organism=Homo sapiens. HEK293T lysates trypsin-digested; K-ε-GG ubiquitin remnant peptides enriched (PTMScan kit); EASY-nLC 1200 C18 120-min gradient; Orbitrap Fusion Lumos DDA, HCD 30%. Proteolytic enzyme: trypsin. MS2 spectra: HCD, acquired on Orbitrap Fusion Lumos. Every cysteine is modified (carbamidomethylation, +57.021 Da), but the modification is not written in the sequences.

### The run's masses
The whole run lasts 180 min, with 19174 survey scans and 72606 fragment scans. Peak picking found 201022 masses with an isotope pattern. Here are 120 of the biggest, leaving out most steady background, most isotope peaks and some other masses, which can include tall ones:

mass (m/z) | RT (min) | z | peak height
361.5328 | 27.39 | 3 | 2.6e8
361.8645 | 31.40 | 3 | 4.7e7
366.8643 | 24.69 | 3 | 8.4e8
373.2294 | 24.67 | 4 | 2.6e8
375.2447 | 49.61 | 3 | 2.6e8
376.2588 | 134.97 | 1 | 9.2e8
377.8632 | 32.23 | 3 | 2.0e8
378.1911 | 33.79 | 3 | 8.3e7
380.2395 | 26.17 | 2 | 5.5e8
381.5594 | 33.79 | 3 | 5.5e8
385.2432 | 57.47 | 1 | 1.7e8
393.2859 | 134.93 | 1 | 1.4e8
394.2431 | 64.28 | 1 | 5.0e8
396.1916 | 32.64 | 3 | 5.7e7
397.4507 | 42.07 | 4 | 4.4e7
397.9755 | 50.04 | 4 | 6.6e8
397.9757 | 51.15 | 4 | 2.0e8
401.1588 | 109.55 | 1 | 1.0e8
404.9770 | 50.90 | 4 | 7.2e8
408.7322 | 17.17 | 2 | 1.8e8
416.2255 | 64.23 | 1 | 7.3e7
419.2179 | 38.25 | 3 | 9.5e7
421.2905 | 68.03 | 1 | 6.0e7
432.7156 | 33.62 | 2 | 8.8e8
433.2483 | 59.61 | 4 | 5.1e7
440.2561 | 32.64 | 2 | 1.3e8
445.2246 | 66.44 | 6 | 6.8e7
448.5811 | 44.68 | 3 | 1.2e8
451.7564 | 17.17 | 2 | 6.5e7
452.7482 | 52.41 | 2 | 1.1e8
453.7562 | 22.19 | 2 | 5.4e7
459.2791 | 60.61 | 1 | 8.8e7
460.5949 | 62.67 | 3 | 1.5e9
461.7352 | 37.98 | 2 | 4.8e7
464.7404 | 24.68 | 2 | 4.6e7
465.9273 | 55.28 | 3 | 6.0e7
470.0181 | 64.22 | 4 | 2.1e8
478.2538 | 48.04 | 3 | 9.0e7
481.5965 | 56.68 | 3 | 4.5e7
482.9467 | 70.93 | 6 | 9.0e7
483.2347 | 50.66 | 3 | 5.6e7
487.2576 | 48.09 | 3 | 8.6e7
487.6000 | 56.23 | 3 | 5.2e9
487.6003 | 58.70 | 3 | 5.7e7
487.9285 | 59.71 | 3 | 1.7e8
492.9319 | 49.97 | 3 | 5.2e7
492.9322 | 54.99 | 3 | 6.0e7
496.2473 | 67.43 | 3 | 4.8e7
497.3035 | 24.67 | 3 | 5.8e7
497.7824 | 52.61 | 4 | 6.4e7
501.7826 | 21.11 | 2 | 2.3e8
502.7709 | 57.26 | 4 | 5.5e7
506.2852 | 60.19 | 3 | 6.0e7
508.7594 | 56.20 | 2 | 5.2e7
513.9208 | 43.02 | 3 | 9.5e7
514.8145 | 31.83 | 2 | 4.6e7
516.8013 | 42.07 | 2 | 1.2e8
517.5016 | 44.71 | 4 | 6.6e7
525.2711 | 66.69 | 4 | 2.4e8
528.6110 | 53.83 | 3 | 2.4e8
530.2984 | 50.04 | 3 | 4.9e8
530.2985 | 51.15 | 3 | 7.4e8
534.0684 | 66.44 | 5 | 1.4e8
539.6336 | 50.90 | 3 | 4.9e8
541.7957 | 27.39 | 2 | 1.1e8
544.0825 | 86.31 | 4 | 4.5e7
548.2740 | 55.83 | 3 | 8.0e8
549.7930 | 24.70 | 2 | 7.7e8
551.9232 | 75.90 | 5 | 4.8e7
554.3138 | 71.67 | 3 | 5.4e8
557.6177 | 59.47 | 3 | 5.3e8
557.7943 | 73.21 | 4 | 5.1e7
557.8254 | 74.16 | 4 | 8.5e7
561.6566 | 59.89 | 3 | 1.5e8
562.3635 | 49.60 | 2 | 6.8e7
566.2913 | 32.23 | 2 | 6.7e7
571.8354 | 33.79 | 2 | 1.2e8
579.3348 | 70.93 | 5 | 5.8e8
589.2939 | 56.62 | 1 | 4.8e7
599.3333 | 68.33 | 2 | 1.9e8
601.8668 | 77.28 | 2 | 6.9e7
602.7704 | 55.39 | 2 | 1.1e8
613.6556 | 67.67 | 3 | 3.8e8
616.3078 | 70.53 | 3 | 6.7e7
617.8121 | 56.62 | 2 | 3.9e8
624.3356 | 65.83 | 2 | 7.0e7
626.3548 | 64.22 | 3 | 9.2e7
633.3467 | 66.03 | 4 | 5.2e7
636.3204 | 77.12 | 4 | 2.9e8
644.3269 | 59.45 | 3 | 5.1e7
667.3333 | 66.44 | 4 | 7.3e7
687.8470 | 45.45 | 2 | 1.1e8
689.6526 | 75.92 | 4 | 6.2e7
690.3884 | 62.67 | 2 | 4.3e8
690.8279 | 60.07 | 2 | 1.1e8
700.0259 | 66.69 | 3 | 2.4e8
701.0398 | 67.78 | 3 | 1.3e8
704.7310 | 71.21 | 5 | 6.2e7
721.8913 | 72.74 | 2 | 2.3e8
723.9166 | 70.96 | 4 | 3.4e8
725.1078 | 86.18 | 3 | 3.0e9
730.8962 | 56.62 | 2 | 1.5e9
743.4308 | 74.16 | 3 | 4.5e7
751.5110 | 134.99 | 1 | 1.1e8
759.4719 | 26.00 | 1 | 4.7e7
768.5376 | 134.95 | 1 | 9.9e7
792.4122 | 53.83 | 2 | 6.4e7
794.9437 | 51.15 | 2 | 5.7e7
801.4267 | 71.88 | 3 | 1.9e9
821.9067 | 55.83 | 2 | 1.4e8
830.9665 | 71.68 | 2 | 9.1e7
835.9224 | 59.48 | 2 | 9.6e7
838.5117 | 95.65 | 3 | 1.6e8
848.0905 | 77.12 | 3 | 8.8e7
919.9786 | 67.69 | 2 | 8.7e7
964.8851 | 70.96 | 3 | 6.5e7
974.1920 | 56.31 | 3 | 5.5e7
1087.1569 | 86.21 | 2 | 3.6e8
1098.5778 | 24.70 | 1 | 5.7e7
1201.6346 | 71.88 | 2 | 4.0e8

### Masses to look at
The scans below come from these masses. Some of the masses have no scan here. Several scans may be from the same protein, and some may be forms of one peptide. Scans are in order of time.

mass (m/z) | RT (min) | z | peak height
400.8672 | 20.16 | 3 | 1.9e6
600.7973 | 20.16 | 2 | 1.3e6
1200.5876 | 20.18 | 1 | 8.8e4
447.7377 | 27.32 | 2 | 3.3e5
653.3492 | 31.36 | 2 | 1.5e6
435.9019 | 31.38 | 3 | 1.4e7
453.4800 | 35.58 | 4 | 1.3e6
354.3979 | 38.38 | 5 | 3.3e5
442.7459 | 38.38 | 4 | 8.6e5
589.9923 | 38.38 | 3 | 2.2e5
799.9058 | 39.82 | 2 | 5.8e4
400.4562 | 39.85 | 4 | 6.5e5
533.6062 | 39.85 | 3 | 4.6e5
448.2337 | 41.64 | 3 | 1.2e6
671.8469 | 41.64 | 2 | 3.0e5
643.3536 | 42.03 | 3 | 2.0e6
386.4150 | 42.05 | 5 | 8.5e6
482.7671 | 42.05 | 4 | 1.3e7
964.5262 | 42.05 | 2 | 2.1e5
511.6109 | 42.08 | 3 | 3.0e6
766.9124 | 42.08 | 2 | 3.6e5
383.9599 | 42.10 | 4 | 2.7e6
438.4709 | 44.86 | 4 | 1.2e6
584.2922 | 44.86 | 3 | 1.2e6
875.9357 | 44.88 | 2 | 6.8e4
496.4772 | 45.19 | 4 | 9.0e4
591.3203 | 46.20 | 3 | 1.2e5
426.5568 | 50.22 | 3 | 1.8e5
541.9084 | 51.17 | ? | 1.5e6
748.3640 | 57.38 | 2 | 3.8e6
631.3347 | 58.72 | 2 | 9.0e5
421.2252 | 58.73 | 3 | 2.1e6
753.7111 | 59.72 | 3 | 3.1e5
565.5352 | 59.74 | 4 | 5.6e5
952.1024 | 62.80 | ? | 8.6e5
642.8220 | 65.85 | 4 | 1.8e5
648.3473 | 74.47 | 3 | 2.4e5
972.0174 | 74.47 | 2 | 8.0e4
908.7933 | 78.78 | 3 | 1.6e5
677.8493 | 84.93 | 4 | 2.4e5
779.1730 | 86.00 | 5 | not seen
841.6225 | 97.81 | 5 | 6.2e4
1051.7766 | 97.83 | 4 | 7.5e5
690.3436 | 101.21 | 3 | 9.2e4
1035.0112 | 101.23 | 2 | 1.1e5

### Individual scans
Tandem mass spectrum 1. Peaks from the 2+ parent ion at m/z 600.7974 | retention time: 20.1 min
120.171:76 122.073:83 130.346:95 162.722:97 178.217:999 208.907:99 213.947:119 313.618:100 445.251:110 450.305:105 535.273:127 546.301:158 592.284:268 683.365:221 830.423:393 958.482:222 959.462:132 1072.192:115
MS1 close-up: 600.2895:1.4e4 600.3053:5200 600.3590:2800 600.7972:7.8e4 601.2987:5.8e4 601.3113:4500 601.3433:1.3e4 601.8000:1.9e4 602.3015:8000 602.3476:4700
Peptide call: NQQFHK[+114.0429]ER
Confidence: 99%
Peak annotations: 535.273 is y7-NH3^2 | 546.301 is y3 | 592.284 is prec-NH3^2 | 683.365 is y4 | 830.423 is y5 | 958.482 is y6

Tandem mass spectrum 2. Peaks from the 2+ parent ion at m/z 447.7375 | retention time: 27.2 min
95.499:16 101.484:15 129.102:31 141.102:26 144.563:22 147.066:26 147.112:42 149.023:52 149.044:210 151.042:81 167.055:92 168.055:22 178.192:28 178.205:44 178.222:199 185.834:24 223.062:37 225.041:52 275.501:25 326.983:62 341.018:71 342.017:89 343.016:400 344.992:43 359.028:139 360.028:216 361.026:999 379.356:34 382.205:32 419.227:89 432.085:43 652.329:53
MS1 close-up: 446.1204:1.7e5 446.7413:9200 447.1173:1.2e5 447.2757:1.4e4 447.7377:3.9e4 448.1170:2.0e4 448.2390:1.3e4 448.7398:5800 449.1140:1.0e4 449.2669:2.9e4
Peptide call: unidentified

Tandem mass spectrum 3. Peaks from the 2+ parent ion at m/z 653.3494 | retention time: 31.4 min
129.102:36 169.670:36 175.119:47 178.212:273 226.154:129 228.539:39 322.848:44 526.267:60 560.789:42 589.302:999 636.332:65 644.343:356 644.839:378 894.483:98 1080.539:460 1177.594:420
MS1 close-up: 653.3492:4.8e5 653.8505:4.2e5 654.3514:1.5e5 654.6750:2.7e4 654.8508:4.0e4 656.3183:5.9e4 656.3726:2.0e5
Peptide call: KPGEK[+114.0429]TFTQR
Confidence: 90%
Peak annotations: 175.119 is y1 | 226.154 is b2 | 589.302 is y9^2 | 644.343 is prec-H2O^2 | 644.839 is prec-NH3^2 | 894.483 is y6 | 1080.539 is y8 | 1177.594 is y9

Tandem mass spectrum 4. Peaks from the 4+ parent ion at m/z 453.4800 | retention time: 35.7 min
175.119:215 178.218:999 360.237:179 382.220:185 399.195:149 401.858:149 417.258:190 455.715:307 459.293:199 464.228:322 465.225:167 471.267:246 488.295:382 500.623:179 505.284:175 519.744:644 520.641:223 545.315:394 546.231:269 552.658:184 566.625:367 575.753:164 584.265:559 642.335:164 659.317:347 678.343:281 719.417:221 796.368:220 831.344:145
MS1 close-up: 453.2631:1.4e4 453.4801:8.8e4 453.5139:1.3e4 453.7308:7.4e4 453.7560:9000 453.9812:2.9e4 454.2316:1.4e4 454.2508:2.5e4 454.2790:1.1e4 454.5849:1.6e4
Peptide call: RMEELHNQEVQK[+114.0429]R
Confidence: 99%
Peak annotations: 175.119 is y1 | 417.258 is y2 | 455.715 is b7^2 | 519.744 is b8^2 | 545.315 is y3 | 546.231 is b4 | 575.753 is b9-NH3^2 | 584.265 is b9^2 | 659.317 is b5 | 796.368 is b6

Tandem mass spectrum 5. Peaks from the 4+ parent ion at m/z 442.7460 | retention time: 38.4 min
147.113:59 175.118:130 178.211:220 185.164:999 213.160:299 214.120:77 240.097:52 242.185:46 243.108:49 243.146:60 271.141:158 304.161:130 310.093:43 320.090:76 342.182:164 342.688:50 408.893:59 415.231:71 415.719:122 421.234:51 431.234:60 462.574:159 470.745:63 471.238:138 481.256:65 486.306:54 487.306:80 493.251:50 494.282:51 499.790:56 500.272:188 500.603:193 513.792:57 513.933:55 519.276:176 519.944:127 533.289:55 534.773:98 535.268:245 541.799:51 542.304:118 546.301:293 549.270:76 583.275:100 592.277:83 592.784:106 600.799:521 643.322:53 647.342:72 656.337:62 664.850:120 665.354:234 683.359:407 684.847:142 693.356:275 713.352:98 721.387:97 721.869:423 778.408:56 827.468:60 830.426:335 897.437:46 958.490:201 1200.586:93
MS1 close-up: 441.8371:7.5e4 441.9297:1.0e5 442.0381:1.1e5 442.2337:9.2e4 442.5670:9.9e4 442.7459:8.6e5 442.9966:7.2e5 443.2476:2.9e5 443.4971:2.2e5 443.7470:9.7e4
Against scan 1, the neutral mass is about 567.37 Da heavier. The peaks in common include that scan's y3, y4, y5 and y6.
Peptide call: LVIK[+114.0429]NQQFHK[+114.0429]ER
Confidence: 90%
Peak annotations: 175.118 is y1 | 185.164 is a2 | 213.160 is b2 | 243.108 is int NQ | 304.161 is y2 | 342.182 is y4^2 | 415.719 is y5^2 | 470.745 is y6-H2O^2 | 471.238 is y6-NH3^2 | 519.276 is y10^3 | 534.773 is y7-H2O^2 | 535.268 is y7-NH3^2 | 546.301 is y3 | 592.277 is y8-NH3^2 | 592.784 is y8-NH3^2 isotope | 600.799 is y8^2 | 665.354 is y4-H2O | 683.359 is y4 | 713.352 is y9-NH3^2 | 721.869 is y9^2 | 778.408 is y10^2 | 830.426 is y5 | 958.490 is y6 | 1200.586 is y8

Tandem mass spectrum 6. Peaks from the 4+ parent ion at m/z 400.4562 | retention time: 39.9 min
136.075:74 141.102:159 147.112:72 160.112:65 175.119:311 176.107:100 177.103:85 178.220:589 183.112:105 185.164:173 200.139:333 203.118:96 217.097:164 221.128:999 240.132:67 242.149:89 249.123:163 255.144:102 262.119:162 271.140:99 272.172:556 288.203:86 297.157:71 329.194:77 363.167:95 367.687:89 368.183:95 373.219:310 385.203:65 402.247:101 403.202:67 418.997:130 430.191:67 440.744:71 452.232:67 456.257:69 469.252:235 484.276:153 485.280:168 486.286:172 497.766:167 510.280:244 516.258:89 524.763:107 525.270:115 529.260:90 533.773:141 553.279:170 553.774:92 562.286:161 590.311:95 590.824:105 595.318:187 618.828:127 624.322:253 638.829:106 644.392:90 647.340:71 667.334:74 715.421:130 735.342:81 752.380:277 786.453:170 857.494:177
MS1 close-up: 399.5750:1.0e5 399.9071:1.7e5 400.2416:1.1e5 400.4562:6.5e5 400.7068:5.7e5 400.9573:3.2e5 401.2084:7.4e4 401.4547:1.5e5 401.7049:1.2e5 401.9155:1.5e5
Peptide call: TFNLEK[+114.0429]QNHTPR
Confidence: 99%
Peak annotations: 175.119 is y1 | 221.128 is a2 | 249.123 is b2 | 255.144 is y2-NH3 | 262.119 is int FN | 272.172 is y2 | 363.167 is b3 | 367.687 is y6-H2O^2 | 368.183 is y6-NH3^2 | 373.219 is y3 | 497.766 is y7^2 | 510.280 is y4 | 553.279 is y8-H2O^2 | 553.774 is y8-NH3^2 | 562.286 is y8^2 | 618.828 is y9^2 | 624.322 is y5 | 667.334 is y10-NH3^2 | 752.380 is y6

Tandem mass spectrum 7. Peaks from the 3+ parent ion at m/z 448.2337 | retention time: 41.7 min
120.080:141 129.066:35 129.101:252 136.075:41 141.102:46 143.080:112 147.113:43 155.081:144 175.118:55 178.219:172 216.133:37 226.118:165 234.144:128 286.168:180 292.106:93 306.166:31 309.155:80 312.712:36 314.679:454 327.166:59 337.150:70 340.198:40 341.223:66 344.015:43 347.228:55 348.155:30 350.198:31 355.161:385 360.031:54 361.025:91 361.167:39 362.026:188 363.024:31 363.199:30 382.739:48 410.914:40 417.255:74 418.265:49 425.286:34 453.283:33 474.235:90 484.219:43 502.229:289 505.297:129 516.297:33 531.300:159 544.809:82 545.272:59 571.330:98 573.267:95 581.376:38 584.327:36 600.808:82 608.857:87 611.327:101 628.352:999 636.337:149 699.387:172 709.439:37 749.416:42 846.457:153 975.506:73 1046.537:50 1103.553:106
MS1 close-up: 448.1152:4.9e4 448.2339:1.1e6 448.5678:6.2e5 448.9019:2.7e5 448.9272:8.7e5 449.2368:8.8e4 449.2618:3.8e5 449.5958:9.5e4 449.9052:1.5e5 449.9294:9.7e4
Peptide call: AAPGAEFAPNK[+114.0429]R
Confidence: 99%
Peak annotations: 120.080 is Imm-F | 129.066 is int GA | 143.080 is b2 | 155.081 is int PG | 175.118 is y1 | 226.118 is int APG | 306.166 is y4-NH3^2 | 314.679 is y4^2 | 348.155 is int AEF | 350.198 is y5^2 | 355.161 is int PGAE | 417.255 is y2 | 502.229 is int PGAEF | 531.300 is y3 | 573.267 is int PGAEFA | 600.808 is y10^2 | 611.327 is y4-NH3 | 628.352 is y4 | 699.387 is y5 | 846.457 is y6 | 975.506 is y7 | 1046.537 is y8 | 1103.553 is y9

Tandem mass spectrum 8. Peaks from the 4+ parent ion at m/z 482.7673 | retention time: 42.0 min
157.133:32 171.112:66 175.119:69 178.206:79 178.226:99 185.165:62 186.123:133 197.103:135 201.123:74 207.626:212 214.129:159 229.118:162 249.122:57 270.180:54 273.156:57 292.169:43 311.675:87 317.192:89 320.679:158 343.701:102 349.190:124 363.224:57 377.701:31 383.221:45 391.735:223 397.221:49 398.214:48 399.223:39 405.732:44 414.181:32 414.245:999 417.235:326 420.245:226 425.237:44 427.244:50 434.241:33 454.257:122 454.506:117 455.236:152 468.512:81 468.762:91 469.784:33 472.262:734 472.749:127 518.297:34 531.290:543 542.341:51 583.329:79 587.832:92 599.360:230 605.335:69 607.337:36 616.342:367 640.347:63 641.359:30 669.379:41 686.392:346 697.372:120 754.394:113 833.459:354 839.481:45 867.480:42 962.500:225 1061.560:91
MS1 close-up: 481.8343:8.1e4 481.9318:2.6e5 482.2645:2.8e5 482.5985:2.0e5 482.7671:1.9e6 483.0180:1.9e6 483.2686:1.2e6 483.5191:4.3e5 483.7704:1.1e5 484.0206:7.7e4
Peptide call: GRPSGK[+114.0429]GIVEFSGKPAAR
Confidence: 99%
Peak annotations: 171.112 is int GI | 175.119 is y1 | 186.123 is int GK | 197.103 is b2-NH3 | 201.123 is int VE-CO | 207.626 is y4^2 | 214.129 is b2 | 229.118 is int VE | 270.180 is int GIV | 273.156 is int SGK | 317.192 is y3 | 343.701 is y7^2 | 349.190 is b6^2 | 377.701 is b7^2 | 397.221 is y4-NH3 | 398.214 is b4 | 399.223 is int GIVE | 414.245 is y4 | 417.235 is y8^2 | 425.237 is b8-H2O^2 | 434.241 is b8^2 | 455.236 is b5 | 468.512 is y17^4 | 468.762 is y17^4 isotope | 472.749 is y9-H2O^2 | 531.290 is y10^2 | 542.341 is y5 | 587.832 is y11^2 | 599.360 is y6 | 607.337 is y12-H2O^2 | 616.342 is y12^2 | 669.379 is a6 | 686.392 is y7 | 697.372 is b6 | 754.394 is b7 | 833.459 is y8 | 839.481 is a8 | 867.480 is b8 | 962.500 is y9

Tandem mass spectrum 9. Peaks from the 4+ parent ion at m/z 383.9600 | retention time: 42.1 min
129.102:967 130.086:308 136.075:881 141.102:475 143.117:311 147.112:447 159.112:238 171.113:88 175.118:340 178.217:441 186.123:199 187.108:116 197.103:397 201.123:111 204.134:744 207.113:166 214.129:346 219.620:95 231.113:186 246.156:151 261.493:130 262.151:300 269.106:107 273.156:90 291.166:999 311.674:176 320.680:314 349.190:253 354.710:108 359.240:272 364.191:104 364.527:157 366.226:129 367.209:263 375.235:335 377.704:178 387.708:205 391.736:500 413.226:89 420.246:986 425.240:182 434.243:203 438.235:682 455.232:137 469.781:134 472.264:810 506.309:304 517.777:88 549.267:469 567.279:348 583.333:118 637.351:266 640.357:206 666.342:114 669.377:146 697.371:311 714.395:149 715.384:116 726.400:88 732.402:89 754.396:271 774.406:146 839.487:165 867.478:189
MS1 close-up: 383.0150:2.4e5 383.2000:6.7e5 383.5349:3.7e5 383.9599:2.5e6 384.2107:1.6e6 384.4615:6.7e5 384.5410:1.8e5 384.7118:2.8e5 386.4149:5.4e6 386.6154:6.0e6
Against scan 8, the neutral mass is about 395.23 Da lighter. Shared peaks include scan 8's b2, b5, b6, b6^2, b7, b7^2, b8 and b8^2. Moved by the same mass, divided by the ion's charge: that scan's y5 to 147.112 (y1 here), y6 to 204.134 (y2 here), y7 to 291.166 (y3 here), y8 to 438.235 (y4 here), y8^2 to 219.620 (y4^2 here).
Peptide call: GRPSGK[+114.0429]GIVEFSGK
Confidence: 99%
Peak annotations: 129.102 is y1-H2O | 130.086 is y1-NH3 | 147.112 is y1 | 186.123 is y2-H2O | 187.108 is y2-NH3 | 197.103 is b2-NH3 | 204.134 is y2 | 214.129 is b2 | 219.620 is y4^2 | 273.156 is y3-H2O | 291.166 is y3 | 349.190 is b6^2 | 377.704 is b7^2 | 425.240 is b8-H2O^2 | 434.243 is b8^2 | 438.235 is y4 | 455.232 is b5 | 549.267 is y5-H2O | 567.279 is y5 | 666.342 is y6 | 669.377 is a6 | 697.371 is b6 | 726.400 is a7 | 754.396 is b7 | 839.487 is a8 | 867.478 is b8

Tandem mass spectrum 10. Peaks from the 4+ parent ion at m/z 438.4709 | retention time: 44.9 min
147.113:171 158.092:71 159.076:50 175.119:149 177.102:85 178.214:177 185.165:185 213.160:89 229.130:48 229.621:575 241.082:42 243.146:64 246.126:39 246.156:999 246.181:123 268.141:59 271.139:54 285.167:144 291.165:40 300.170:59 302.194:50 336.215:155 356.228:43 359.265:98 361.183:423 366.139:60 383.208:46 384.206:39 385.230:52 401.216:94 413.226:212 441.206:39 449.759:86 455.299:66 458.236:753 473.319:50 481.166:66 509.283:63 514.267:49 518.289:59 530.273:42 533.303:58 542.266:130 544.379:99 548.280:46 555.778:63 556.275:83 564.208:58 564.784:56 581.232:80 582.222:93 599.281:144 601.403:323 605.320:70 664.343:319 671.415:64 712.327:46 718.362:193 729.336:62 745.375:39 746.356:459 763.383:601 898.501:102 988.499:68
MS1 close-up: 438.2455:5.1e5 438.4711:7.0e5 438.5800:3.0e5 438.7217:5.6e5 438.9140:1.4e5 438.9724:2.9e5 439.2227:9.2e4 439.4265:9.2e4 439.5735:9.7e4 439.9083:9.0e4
Peptide call: RQQEGFK[+114.0429]GTFPDAR
Confidence: 99%
Peak annotations: 158.092 is y1-NH3 | 159.076 is int GT | 175.119 is y1 | 229.130 is y2-NH3 | 229.621 is y4^2 | 246.156 is y2 | 268.141 is b2-NH3 | 285.167 is b2 | 361.183 is y3 | 385.230 is a3 | 401.216 is int K[+114.0429]GT | 413.226 is b3 | 441.206 is y4-NH3 | 458.236 is y4 | 542.266 is b4 | 548.280 is int FK[+114.0429]GT | 564.784 is b9-H2O^2 | 718.362 is a6 | 729.336 is b6-NH3 | 746.356 is b6 | 988.499 is b7

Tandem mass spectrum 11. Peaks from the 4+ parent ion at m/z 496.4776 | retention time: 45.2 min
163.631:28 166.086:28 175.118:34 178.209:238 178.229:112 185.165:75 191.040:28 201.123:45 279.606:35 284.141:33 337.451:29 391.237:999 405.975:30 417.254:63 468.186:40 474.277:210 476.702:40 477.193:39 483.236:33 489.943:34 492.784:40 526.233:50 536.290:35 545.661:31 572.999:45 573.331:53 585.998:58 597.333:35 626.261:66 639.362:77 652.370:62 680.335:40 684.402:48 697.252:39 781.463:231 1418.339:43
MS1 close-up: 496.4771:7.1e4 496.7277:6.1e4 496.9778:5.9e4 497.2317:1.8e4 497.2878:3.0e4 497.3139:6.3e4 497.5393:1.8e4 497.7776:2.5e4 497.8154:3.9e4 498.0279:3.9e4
Peptide call: [-17.0265]-QDDM[+15.9949]TSFYNTPPLGK[+114.0429]R
Confidence: 90%
Peak annotations: 175.118 is y1 | 391.237 is y6^2 | 417.254 is y2 | 474.277 is y3 | 781.463 is y6

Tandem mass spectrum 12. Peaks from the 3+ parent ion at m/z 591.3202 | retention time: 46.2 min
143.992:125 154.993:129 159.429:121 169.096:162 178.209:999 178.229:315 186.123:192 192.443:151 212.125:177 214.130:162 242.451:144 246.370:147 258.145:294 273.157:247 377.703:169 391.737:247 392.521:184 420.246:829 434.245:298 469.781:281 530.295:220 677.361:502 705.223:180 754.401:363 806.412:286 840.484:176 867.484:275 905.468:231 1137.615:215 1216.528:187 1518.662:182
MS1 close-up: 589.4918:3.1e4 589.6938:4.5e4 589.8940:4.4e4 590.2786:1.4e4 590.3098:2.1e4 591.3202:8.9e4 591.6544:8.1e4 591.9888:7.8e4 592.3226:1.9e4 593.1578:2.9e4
Relative to scan 8, this peptide measures about 156.10 Da lighter. The peaks in common include scan 8's b2, b7, b7^2, b8 and b8^2. Shifted by that mass: scan 8's y4 to 258.145 (y3 here), y7 to 530.295 (y6 here), y8 to 677.361 (y7 here), y9 to 806.412 (y8 here).
Peptide call: GRPSGK[+114.0429]GIVEFSGKPAA
Confidence: 90%
Peak annotations: 214.130 is b2 | 258.145 is y3 | 273.157 is int SGK | 377.703 is b7^2 | 434.245 is b8^2 | 530.295 is y6 | 677.361 is y7 | 754.401 is b7 | 806.412 is y8 | 867.484 is b8 | 905.468 is y9

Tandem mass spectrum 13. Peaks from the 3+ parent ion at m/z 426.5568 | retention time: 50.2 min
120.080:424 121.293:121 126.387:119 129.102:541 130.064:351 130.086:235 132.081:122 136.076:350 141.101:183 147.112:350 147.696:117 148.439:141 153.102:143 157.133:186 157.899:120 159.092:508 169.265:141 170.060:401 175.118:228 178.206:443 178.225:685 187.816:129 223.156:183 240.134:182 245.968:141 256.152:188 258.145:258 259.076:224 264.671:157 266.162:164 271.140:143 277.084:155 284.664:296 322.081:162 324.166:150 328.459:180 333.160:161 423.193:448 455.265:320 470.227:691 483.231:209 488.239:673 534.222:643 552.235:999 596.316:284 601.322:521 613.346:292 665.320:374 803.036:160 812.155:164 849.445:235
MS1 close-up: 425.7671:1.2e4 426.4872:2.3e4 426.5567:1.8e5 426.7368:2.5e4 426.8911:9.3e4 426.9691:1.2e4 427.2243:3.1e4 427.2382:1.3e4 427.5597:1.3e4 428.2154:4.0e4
Peptide call: WK[+114.0429]ALIEM[+15.9949]EK
Confidence: 99%
Peak annotations: 129.102 is y1-H2O | 130.086 is y1-NH3 | 147.112 is y1 | 159.092 is Imm-W | 258.145 is y2-H2O | 333.160 is y5^2 | 423.193 is y3 | 483.231 is b3-NH3 | 488.239 is y4-CH4SO | 534.222 is y4-H2O | 552.235 is y4 | 596.316 is b4-NH3 | 601.322 is y5-CH4SO | 613.346 is b4 | 665.320 is y5 | 849.445 is y7

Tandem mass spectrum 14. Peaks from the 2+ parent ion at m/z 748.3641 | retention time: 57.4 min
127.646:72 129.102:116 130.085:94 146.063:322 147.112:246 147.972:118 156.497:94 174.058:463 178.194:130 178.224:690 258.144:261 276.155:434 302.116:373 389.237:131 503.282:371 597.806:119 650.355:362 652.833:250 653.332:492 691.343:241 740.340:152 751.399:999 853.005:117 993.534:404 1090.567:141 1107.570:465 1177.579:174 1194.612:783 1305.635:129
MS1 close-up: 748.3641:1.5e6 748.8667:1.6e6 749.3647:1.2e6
Peptide call: [+42.0106]-MQSNK[+114.0429]TFNLEK
Confidence: 99%
Peak annotations: 129.102 is y1-H2O | 130.085 is y1-NH3 | 146.063 is a1 | 147.112 is y1 | 174.058 is b1 | 258.144 is y2-H2O | 276.155 is y2 | 302.116 is b2 | 389.237 is y3 | 503.282 is y4 | 597.806 is y9^2 | 650.355 is y5 | 652.833 is y10-H2O^2 | 653.332 is y10-NH3^2 | 751.399 is y6 | 993.534 is y7 | 1090.567 is y8-NH3 | 1107.570 is y8 | 1177.579 is y9-NH3 | 1194.612 is y9 | 1305.635 is y10-NH3

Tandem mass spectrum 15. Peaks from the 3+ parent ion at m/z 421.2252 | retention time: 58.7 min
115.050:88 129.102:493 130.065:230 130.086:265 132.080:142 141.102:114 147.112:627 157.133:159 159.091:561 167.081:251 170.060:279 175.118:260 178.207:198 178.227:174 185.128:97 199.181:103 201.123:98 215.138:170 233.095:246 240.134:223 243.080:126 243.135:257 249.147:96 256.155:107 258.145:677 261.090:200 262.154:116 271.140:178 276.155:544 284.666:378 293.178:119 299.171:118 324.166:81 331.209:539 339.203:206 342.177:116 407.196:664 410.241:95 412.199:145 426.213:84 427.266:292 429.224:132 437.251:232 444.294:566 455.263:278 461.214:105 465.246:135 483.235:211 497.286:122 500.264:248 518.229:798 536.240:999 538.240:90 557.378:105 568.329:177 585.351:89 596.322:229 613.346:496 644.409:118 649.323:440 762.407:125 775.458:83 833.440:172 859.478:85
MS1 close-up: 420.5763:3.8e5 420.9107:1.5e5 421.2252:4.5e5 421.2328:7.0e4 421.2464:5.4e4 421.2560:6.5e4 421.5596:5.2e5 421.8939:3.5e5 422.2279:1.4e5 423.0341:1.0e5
Against scan 13, the neutral mass is about 15.99 Da lighter. The peaks in common include that scan's b4 and y1. Shifted by that mass: that scan's y3 to 407.196, y4 to 536.240, y5 to 649.323, y7 to 833.440.
Peptide call: WK[+114.0429]ALIEMEK
Confidence: 99%
Peak annotations: 129.102 is y1-H2O | 130.086 is y1-NH3 | 147.112 is y1 | 157.133 is int AL-CO | 159.091 is Imm-W | 185.128 is int AL | 215.138 is int IE-CO | 233.095 is int EM-CO | 243.080 is int EM-H2O | 243.135 is int IE | 258.145 is y2-H2O | 261.090 is int EM | 276.155 is y2 | 407.196 is y3 | 412.199 is b2-NH3 | 427.266 is int K[+114.0429]AL | 429.224 is b2 | 483.235 is b3-NH3 | 500.264 is b3 | 518.229 is y4-H2O | 536.240 is y4 | 585.351 is a4 | 596.322 is b4-NH3 | 613.346 is b4 | 649.323 is y5 | 762.407 is y6 | 833.440 is y7

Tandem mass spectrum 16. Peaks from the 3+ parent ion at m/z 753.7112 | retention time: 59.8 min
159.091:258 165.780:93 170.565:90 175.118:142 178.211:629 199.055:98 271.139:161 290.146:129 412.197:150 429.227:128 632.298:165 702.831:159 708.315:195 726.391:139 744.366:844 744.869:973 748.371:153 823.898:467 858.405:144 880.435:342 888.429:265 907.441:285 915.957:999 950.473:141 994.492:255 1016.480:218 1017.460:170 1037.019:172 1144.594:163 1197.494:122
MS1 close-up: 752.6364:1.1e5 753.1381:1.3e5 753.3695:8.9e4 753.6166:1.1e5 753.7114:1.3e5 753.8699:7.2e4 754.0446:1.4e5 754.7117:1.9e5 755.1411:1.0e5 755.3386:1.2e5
Peptide call: WK[+114.0429]ALIEMEKQQQDQVDR
Confidence: 99%
Peak annotations: 159.091 is Imm-W | 175.118 is y1 | 290.146 is y2 | 412.197 is b2-NH3 | 429.227 is b2 | 632.298 is y5 | 702.831 is y11^2 | 823.898 is y13^2 | 880.435 is y14^2 | 888.429 is y7 | 907.441 is y15-NH3^2 | 915.957 is y15^2 | 1016.480 is y8 | 1037.019 is y16^2

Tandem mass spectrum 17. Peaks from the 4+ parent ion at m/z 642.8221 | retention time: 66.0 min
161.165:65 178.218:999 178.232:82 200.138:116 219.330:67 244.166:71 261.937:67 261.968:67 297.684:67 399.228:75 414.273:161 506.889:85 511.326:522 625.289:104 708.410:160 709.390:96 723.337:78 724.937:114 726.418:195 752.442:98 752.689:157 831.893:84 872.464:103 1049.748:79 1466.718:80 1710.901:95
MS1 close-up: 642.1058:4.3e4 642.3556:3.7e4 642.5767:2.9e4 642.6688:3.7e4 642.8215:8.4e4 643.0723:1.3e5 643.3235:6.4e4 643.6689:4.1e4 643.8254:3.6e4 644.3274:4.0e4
Peptide call: LKEIEK[+114.0429]QDDMTSFYNTPPLGK
Confidence: 45%
Not ruled out: LK[+114.0429]EIEKQDDMTSFYNTPPLGK [15%]
The site of the modification is ambiguous.
Peak annotations, taking the likeliest candidate: 297.684 is y6-H2O^2 | 414.273 is y4 | 511.326 is y5 | 708.410 is y7-H2O | 709.390 is y7-NH3 | 723.337 is b11^2 | 726.418 is y7 | 831.893 is b13-NH3^2 | 872.464 is y8-NH3

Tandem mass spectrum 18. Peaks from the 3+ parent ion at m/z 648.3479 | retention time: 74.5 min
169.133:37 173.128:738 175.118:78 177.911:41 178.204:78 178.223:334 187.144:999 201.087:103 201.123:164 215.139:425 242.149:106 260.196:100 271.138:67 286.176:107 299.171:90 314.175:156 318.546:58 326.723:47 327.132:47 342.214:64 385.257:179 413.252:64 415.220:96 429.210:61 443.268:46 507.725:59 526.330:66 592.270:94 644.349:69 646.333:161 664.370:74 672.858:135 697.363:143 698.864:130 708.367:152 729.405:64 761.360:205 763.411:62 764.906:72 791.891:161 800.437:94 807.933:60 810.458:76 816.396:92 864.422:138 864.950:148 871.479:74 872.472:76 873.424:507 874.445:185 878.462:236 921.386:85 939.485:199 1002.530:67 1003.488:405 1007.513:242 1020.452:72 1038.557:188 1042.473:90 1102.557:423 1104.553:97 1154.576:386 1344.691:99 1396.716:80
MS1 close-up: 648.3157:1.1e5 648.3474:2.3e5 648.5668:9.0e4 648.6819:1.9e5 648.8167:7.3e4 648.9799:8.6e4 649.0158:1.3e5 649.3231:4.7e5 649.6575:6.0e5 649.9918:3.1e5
Peptide call: TLAEIAK[+114.0429]VELDNM[+15.9949]PLR
Confidence: 99%
Peak annotations: 175.118 is y1 | 187.144 is a2 | 201.087 is int AE | 215.139 is b2 | 286.176 is b3 | 342.214 is int K[+114.0429]V | 385.257 is y3 | 413.252 is int AK[+114.0429]V | 415.220 is b4 | 429.210 is y7-NH3^2 | 646.333 is y5 | 672.858 is y10^2 | 697.363 is b12-H2O^2 | 708.367 is y11^2 | 761.360 is y6 | 764.906 is y12^2 | 864.950 is y14^2 | 874.445 is y7 | 939.485 is y8-CH4SO | 1003.488 is y8 | 1038.557 is y9-CH4SO | 1102.557 is y9 | 1344.691 is y10

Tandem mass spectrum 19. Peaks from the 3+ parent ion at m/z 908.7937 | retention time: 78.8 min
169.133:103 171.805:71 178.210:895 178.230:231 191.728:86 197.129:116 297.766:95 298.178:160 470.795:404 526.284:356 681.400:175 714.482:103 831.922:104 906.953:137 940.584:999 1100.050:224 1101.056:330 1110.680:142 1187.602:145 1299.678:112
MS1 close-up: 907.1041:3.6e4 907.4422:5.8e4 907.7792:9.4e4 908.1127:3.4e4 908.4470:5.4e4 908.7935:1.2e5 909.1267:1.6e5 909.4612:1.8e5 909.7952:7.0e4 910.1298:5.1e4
Peptide call: PVTVEPM[+15.9949]DQLDDEEGLPEK[+114.0429]LVIK
Confidence: 85%
Peak annotations: 169.133 is a2 | 197.129 is b2 | 298.178 is b3 | 470.795 is y7^2 | 526.284 is b5 | 714.482 is y5 | 940.584 is y7 | 1100.050 is y18^2 | 1110.680 is y9

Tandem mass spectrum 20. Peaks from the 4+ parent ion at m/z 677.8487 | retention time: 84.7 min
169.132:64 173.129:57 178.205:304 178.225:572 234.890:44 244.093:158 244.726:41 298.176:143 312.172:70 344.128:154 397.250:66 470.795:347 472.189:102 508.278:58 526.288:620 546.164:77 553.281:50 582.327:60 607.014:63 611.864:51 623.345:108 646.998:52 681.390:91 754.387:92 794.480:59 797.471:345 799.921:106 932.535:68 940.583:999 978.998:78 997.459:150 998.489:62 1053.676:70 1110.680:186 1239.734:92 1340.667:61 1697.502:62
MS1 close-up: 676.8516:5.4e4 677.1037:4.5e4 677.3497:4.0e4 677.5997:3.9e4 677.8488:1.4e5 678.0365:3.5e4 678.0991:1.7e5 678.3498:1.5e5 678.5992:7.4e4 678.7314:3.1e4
Compared with scan 19, the neutral mass is about 15.99 Da lighter. The peaks in common include scan 19's b3, b5, y7, y7^2 and y9.
Peptide call: PVTVEPMDQLDDEEGLPEK[+114.0429]LVIK
Confidence: 95%
Not ruled out: PVTVEPMDQLDDEEGLPEKLVIK[+114.0429] [5%]
The site of the modification is ambiguous.
Peak annotations, taking the likeliest candidate: 169.132 is a2 | 244.093 is int DQ | 298.176 is b3 | 344.128 is int PMD | 397.250 is b4 | 470.795 is y7^2 | 472.189 is int PMDQ | 508.278 is b5-H2O | 526.288 is b5 | 582.327 is int LPEK[+114.0429] | 611.864 is y10-NH3^2 | 623.345 is b6 | 681.390 is int PEK[+114.0429]LV | 754.387 is b7 | 794.480 is int PEK[+114.0429]LVI | 799.921 is y13^2 | 940.583 is y7 | 997.459 is b9 | 1053.676 is y8 | 1110.680 is y9 | 1239.734 is y10

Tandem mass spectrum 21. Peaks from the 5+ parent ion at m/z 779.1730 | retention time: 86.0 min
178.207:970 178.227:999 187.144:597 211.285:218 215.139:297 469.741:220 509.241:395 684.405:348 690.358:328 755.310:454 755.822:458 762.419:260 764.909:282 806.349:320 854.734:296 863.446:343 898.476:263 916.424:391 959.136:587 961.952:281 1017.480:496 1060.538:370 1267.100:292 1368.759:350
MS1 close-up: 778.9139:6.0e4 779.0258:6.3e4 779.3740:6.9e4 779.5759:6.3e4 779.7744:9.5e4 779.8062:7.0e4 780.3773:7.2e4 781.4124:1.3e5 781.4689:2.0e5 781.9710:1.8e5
Peptide call: NFRPGTENTPMIAGLGK[+114.0429]AAELVTQNCEAYEAHMR picked at isotope +1
Confidence: 60%
Peak annotations: 509.241 is b9^2 | 755.310 is y12^2 | 806.349 is y6 | 916.424 is b8 | 1017.480 is b9 | 1267.100 is y22^2

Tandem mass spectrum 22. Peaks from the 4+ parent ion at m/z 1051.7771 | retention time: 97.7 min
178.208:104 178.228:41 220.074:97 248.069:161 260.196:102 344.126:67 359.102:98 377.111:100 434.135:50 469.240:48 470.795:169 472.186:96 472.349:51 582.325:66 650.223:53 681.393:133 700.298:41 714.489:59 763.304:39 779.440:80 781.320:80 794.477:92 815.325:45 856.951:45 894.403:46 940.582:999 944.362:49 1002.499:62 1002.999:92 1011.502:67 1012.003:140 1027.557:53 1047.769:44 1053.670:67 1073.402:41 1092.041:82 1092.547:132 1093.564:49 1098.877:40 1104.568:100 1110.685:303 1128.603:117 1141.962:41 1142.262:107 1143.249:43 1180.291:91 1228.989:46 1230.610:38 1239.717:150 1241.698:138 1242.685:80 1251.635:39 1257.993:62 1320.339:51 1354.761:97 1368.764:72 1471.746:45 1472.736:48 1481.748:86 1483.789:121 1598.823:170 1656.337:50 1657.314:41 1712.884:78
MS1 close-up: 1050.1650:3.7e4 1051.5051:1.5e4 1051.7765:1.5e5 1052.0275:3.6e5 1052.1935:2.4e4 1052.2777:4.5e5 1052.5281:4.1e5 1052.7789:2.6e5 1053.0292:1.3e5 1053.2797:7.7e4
Compared with scan 20, this peptide measures about 1495.71 Da heavier. Shared peaks include scan 20's y7, y7^2, y8, y9 and y10.
Peptide call: CSEGSFLLTTFPRPVTVEPMDQLDDEEGLPEK[+114.0429]LVIK
Confidence: 90%
Peak annotations: 220.074 is a2 | 248.069 is b2 | 260.196 is y2 | 344.126 is int PMD | 359.102 is b3-H2O | 377.111 is b3 | 434.135 is b4 | 469.240 is int PEK[+114.0429] | 470.795 is y7^2 | 472.186 is int PMDQ | 472.349 is y4 | 582.325 is int LPEK[+114.0429] | 650.223 is b6-H2O | 681.393 is int PEK[+114.0429]LV | 700.298 is int PMDQLD | 714.489 is y5 | 763.304 is b7-H2O | 781.320 is b7 | 794.477 is int PEK[+114.0429]LVI | 894.403 is b8 | 940.582 is y7 | 1002.499 is b18-H2O^2 | 1002.999 is b18-NH3^2 | 1011.502 is b18^2 | 1012.003 is b18^2 isotope | 1053.670 is y8 | 1092.041 is y18^2 | 1092.547 is y18^2 isotope | 1110.685 is y9 | 1239.717 is y10 | 1368.764 is y11 | 1472.736 is y25-NH3^2 | 1483.789 is y12 | 1598.823 is y13

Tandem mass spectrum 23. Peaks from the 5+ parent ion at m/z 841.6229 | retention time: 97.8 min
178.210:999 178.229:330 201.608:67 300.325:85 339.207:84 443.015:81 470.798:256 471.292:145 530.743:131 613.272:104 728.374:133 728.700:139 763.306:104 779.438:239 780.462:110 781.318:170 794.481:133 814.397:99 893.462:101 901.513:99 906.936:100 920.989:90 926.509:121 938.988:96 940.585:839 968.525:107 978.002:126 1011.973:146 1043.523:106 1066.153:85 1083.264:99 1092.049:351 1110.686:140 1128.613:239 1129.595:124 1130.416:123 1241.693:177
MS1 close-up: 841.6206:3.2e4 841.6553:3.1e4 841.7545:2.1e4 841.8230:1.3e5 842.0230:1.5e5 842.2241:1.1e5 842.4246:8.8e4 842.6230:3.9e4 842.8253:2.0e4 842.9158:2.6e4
Same neutral mass as scan 22, in a different charge state and at about the same time. Shared peaks include scan 22's b7, y7, y7^2, y9 and y18^2.
Peptide call: CSEGSFLLTTFPRPVTVEPMDQLDDEEGLPEK[+114.0429]LVIK
Confidence: 50%
Not ruled out: CSEGSFLLTTFPRPVTVEPMDQLDDEEGLPEKLVIK[+114.0429] [5%]
The site of the modification is ambiguous.
Peak annotations, taking the likeliest candidate: 470.798 is y7^2 | 728.374 is y18^3 | 763.306 is b7-H2O | 781.318 is b7 | 794.481 is int PEK[+114.0429]LVI | 940.585 is y7 | 978.002 is y16^2 | 1043.523 is y17^2 | 1092.049 is y18^2 | 1110.686 is y9

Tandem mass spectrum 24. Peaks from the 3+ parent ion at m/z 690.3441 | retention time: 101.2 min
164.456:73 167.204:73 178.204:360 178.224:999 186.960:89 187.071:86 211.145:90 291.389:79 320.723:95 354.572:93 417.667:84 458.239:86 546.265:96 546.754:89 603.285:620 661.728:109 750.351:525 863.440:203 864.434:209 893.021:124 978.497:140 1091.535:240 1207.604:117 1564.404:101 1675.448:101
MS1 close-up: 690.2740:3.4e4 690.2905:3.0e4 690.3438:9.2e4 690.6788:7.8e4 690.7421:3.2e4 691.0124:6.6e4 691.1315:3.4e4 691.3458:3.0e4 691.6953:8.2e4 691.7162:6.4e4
Peptide call: GLGEFTPLYPMLFGGGQER
Confidence: 90%
Peak annotations: 546.265 is y5 | 603.285 is y6 | 750.351 is y7 | 863.440 is y8 | 978.497 is b9 | 1091.535 is y10

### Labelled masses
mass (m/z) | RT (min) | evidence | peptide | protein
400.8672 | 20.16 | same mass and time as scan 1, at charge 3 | NQQFHK[+114.0429]ER | NONO
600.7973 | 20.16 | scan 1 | NQQFHK[+114.0429]ER | NONO
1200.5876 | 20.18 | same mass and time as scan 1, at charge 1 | NQQFHK[+114.0429]ER | NONO
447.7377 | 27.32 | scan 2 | unknown | -
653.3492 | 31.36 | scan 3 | KPGEK[+114.0429]TFTQR | NONO
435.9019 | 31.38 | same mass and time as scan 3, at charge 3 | KPGEK[+114.0429]TFTQR | NONO
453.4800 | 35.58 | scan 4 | RMEELHNQEVQK[+114.0429]R | NONO
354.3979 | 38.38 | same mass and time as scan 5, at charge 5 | LVIK[+114.0429]NQQFHK[+114.0429]ER | NONO
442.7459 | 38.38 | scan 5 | LVIK[+114.0429]NQQFHK[+114.0429]ER | NONO
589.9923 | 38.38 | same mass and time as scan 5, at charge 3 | LVIK[+114.0429]NQQFHK[+114.0429]ER | NONO
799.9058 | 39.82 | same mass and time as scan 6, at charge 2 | TFNLEK[+114.0429]QNHTPR | NONO
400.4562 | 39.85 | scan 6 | TFNLEK[+114.0429]QNHTPR | NONO
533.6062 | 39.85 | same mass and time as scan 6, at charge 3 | TFNLEK[+114.0429]QNHTPR | NONO
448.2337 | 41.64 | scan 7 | AAPGAEFAPNK[+114.0429]R | NONO
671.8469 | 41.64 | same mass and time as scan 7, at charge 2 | AAPGAEFAPNK[+114.0429]R | NONO
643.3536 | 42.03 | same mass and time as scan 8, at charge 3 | GRPSGK[+114.0429]GIVEFSGKPAAR | NONO
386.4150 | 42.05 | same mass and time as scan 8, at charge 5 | GRPSGK[+114.0429]GIVEFSGKPAAR | NONO
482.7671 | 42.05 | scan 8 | GRPSGK[+114.0429]GIVEFSGKPAAR | NONO
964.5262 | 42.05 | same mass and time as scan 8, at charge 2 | GRPSGK[+114.0429]GIVEFSGKPAAR | NONO
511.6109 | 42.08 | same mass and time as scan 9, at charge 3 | GRPSGK[+114.0429]GIVEFSGK | NONO
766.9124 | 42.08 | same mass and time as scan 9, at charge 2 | GRPSGK[+114.0429]GIVEFSGK | NONO
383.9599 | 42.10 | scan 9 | GRPSGK[+114.0429]GIVEFSGK | NONO
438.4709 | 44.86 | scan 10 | RQQEGFK[+114.0429]GTFPDAR | NONO
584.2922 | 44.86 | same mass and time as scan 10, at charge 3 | RQQEGFK[+114.0429]GTFPDAR | NONO
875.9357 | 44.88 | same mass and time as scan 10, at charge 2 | RQQEGFK[+114.0429]GTFPDAR | NONO
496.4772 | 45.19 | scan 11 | [-17.0265]-QDDM[+15.9949]TSFYNTPPLGK[+114.0429]R | PHKB
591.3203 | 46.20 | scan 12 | GRPSGK[+114.0429]GIVEFSGKPAA | NONO
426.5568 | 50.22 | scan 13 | WK[+114.0429]ALIEM[+15.9949]EK | NONO
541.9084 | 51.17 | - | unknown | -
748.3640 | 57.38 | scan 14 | [+42.0106]-MQSNK[+114.0429]TFNLEK | NONO
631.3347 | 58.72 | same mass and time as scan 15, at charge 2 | WK[+114.0429]ALIEMEK | NONO
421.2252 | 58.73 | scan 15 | WK[+114.0429]ALIEMEK | NONO
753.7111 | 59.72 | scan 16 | WK[+114.0429]ALIEMEKQQQDQVDR | NONO
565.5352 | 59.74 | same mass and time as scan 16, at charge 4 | WK[+114.0429]ALIEMEKQQQDQVDR | NONO
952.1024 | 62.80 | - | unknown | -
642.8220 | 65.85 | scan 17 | LKEIEK[+114.0429]QDDMTSFYNTPPLGK (only a guess) | PHKB, if the peptide is right
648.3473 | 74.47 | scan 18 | TLAEIAK[+114.0429]VELDNM[+15.9949]PLR | NONO
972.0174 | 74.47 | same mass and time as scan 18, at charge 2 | TLAEIAK[+114.0429]VELDNM[+15.9949]PLR | NONO
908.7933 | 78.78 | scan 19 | PVTVEPM[+15.9949]DQLDDEEGLPEK[+114.0429]LVIK | NONO
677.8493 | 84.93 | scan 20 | PVTVEPMDQLDDEEGLPEK[+114.0429]LVIK (site uncertain) | NONO
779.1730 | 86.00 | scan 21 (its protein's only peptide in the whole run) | NFRPGTENTPMIAGLGK[+114.0429]AAELVTQNCEAYEAHMR picked at isotope +1 (uncertain) | SCLY, if the peptide is right (rests on one peptide)
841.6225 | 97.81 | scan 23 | CSEGSFLLTTFPRPVTVEPMDQLDDEEGLPEK[+114.0429]LVIK (uncertain) | NONO, if the peptide is right
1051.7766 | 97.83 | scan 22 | CSEGSFLLTTFPRPVTVEPMDQLDDEEGLPEK[+114.0429]LVIK | NONO
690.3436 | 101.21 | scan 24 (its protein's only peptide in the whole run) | GLGEFTPLYPMLFGGGQER | SCLY (rests on one peptide)
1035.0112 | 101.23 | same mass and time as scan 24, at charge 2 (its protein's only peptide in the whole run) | GLGEFTPLYPMLFGGGQER | SCLY (rests on one peptide)

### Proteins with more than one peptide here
- Scans 1, 3, 4, 5, 6, 7, 8, 9, 10, 12, 13, 14, 15, 16, 18, 19, 20 and 22: 16 peptides of Non-POU domain-containing octamer-binding protein (NONO, Q15233). These scans cover residues 1-17, 64-73, 120-135, 185-202, 208-251, 271-287, 325-337, 365-378 and 457-468 of its 471 residues. Scan 23 may belong here too.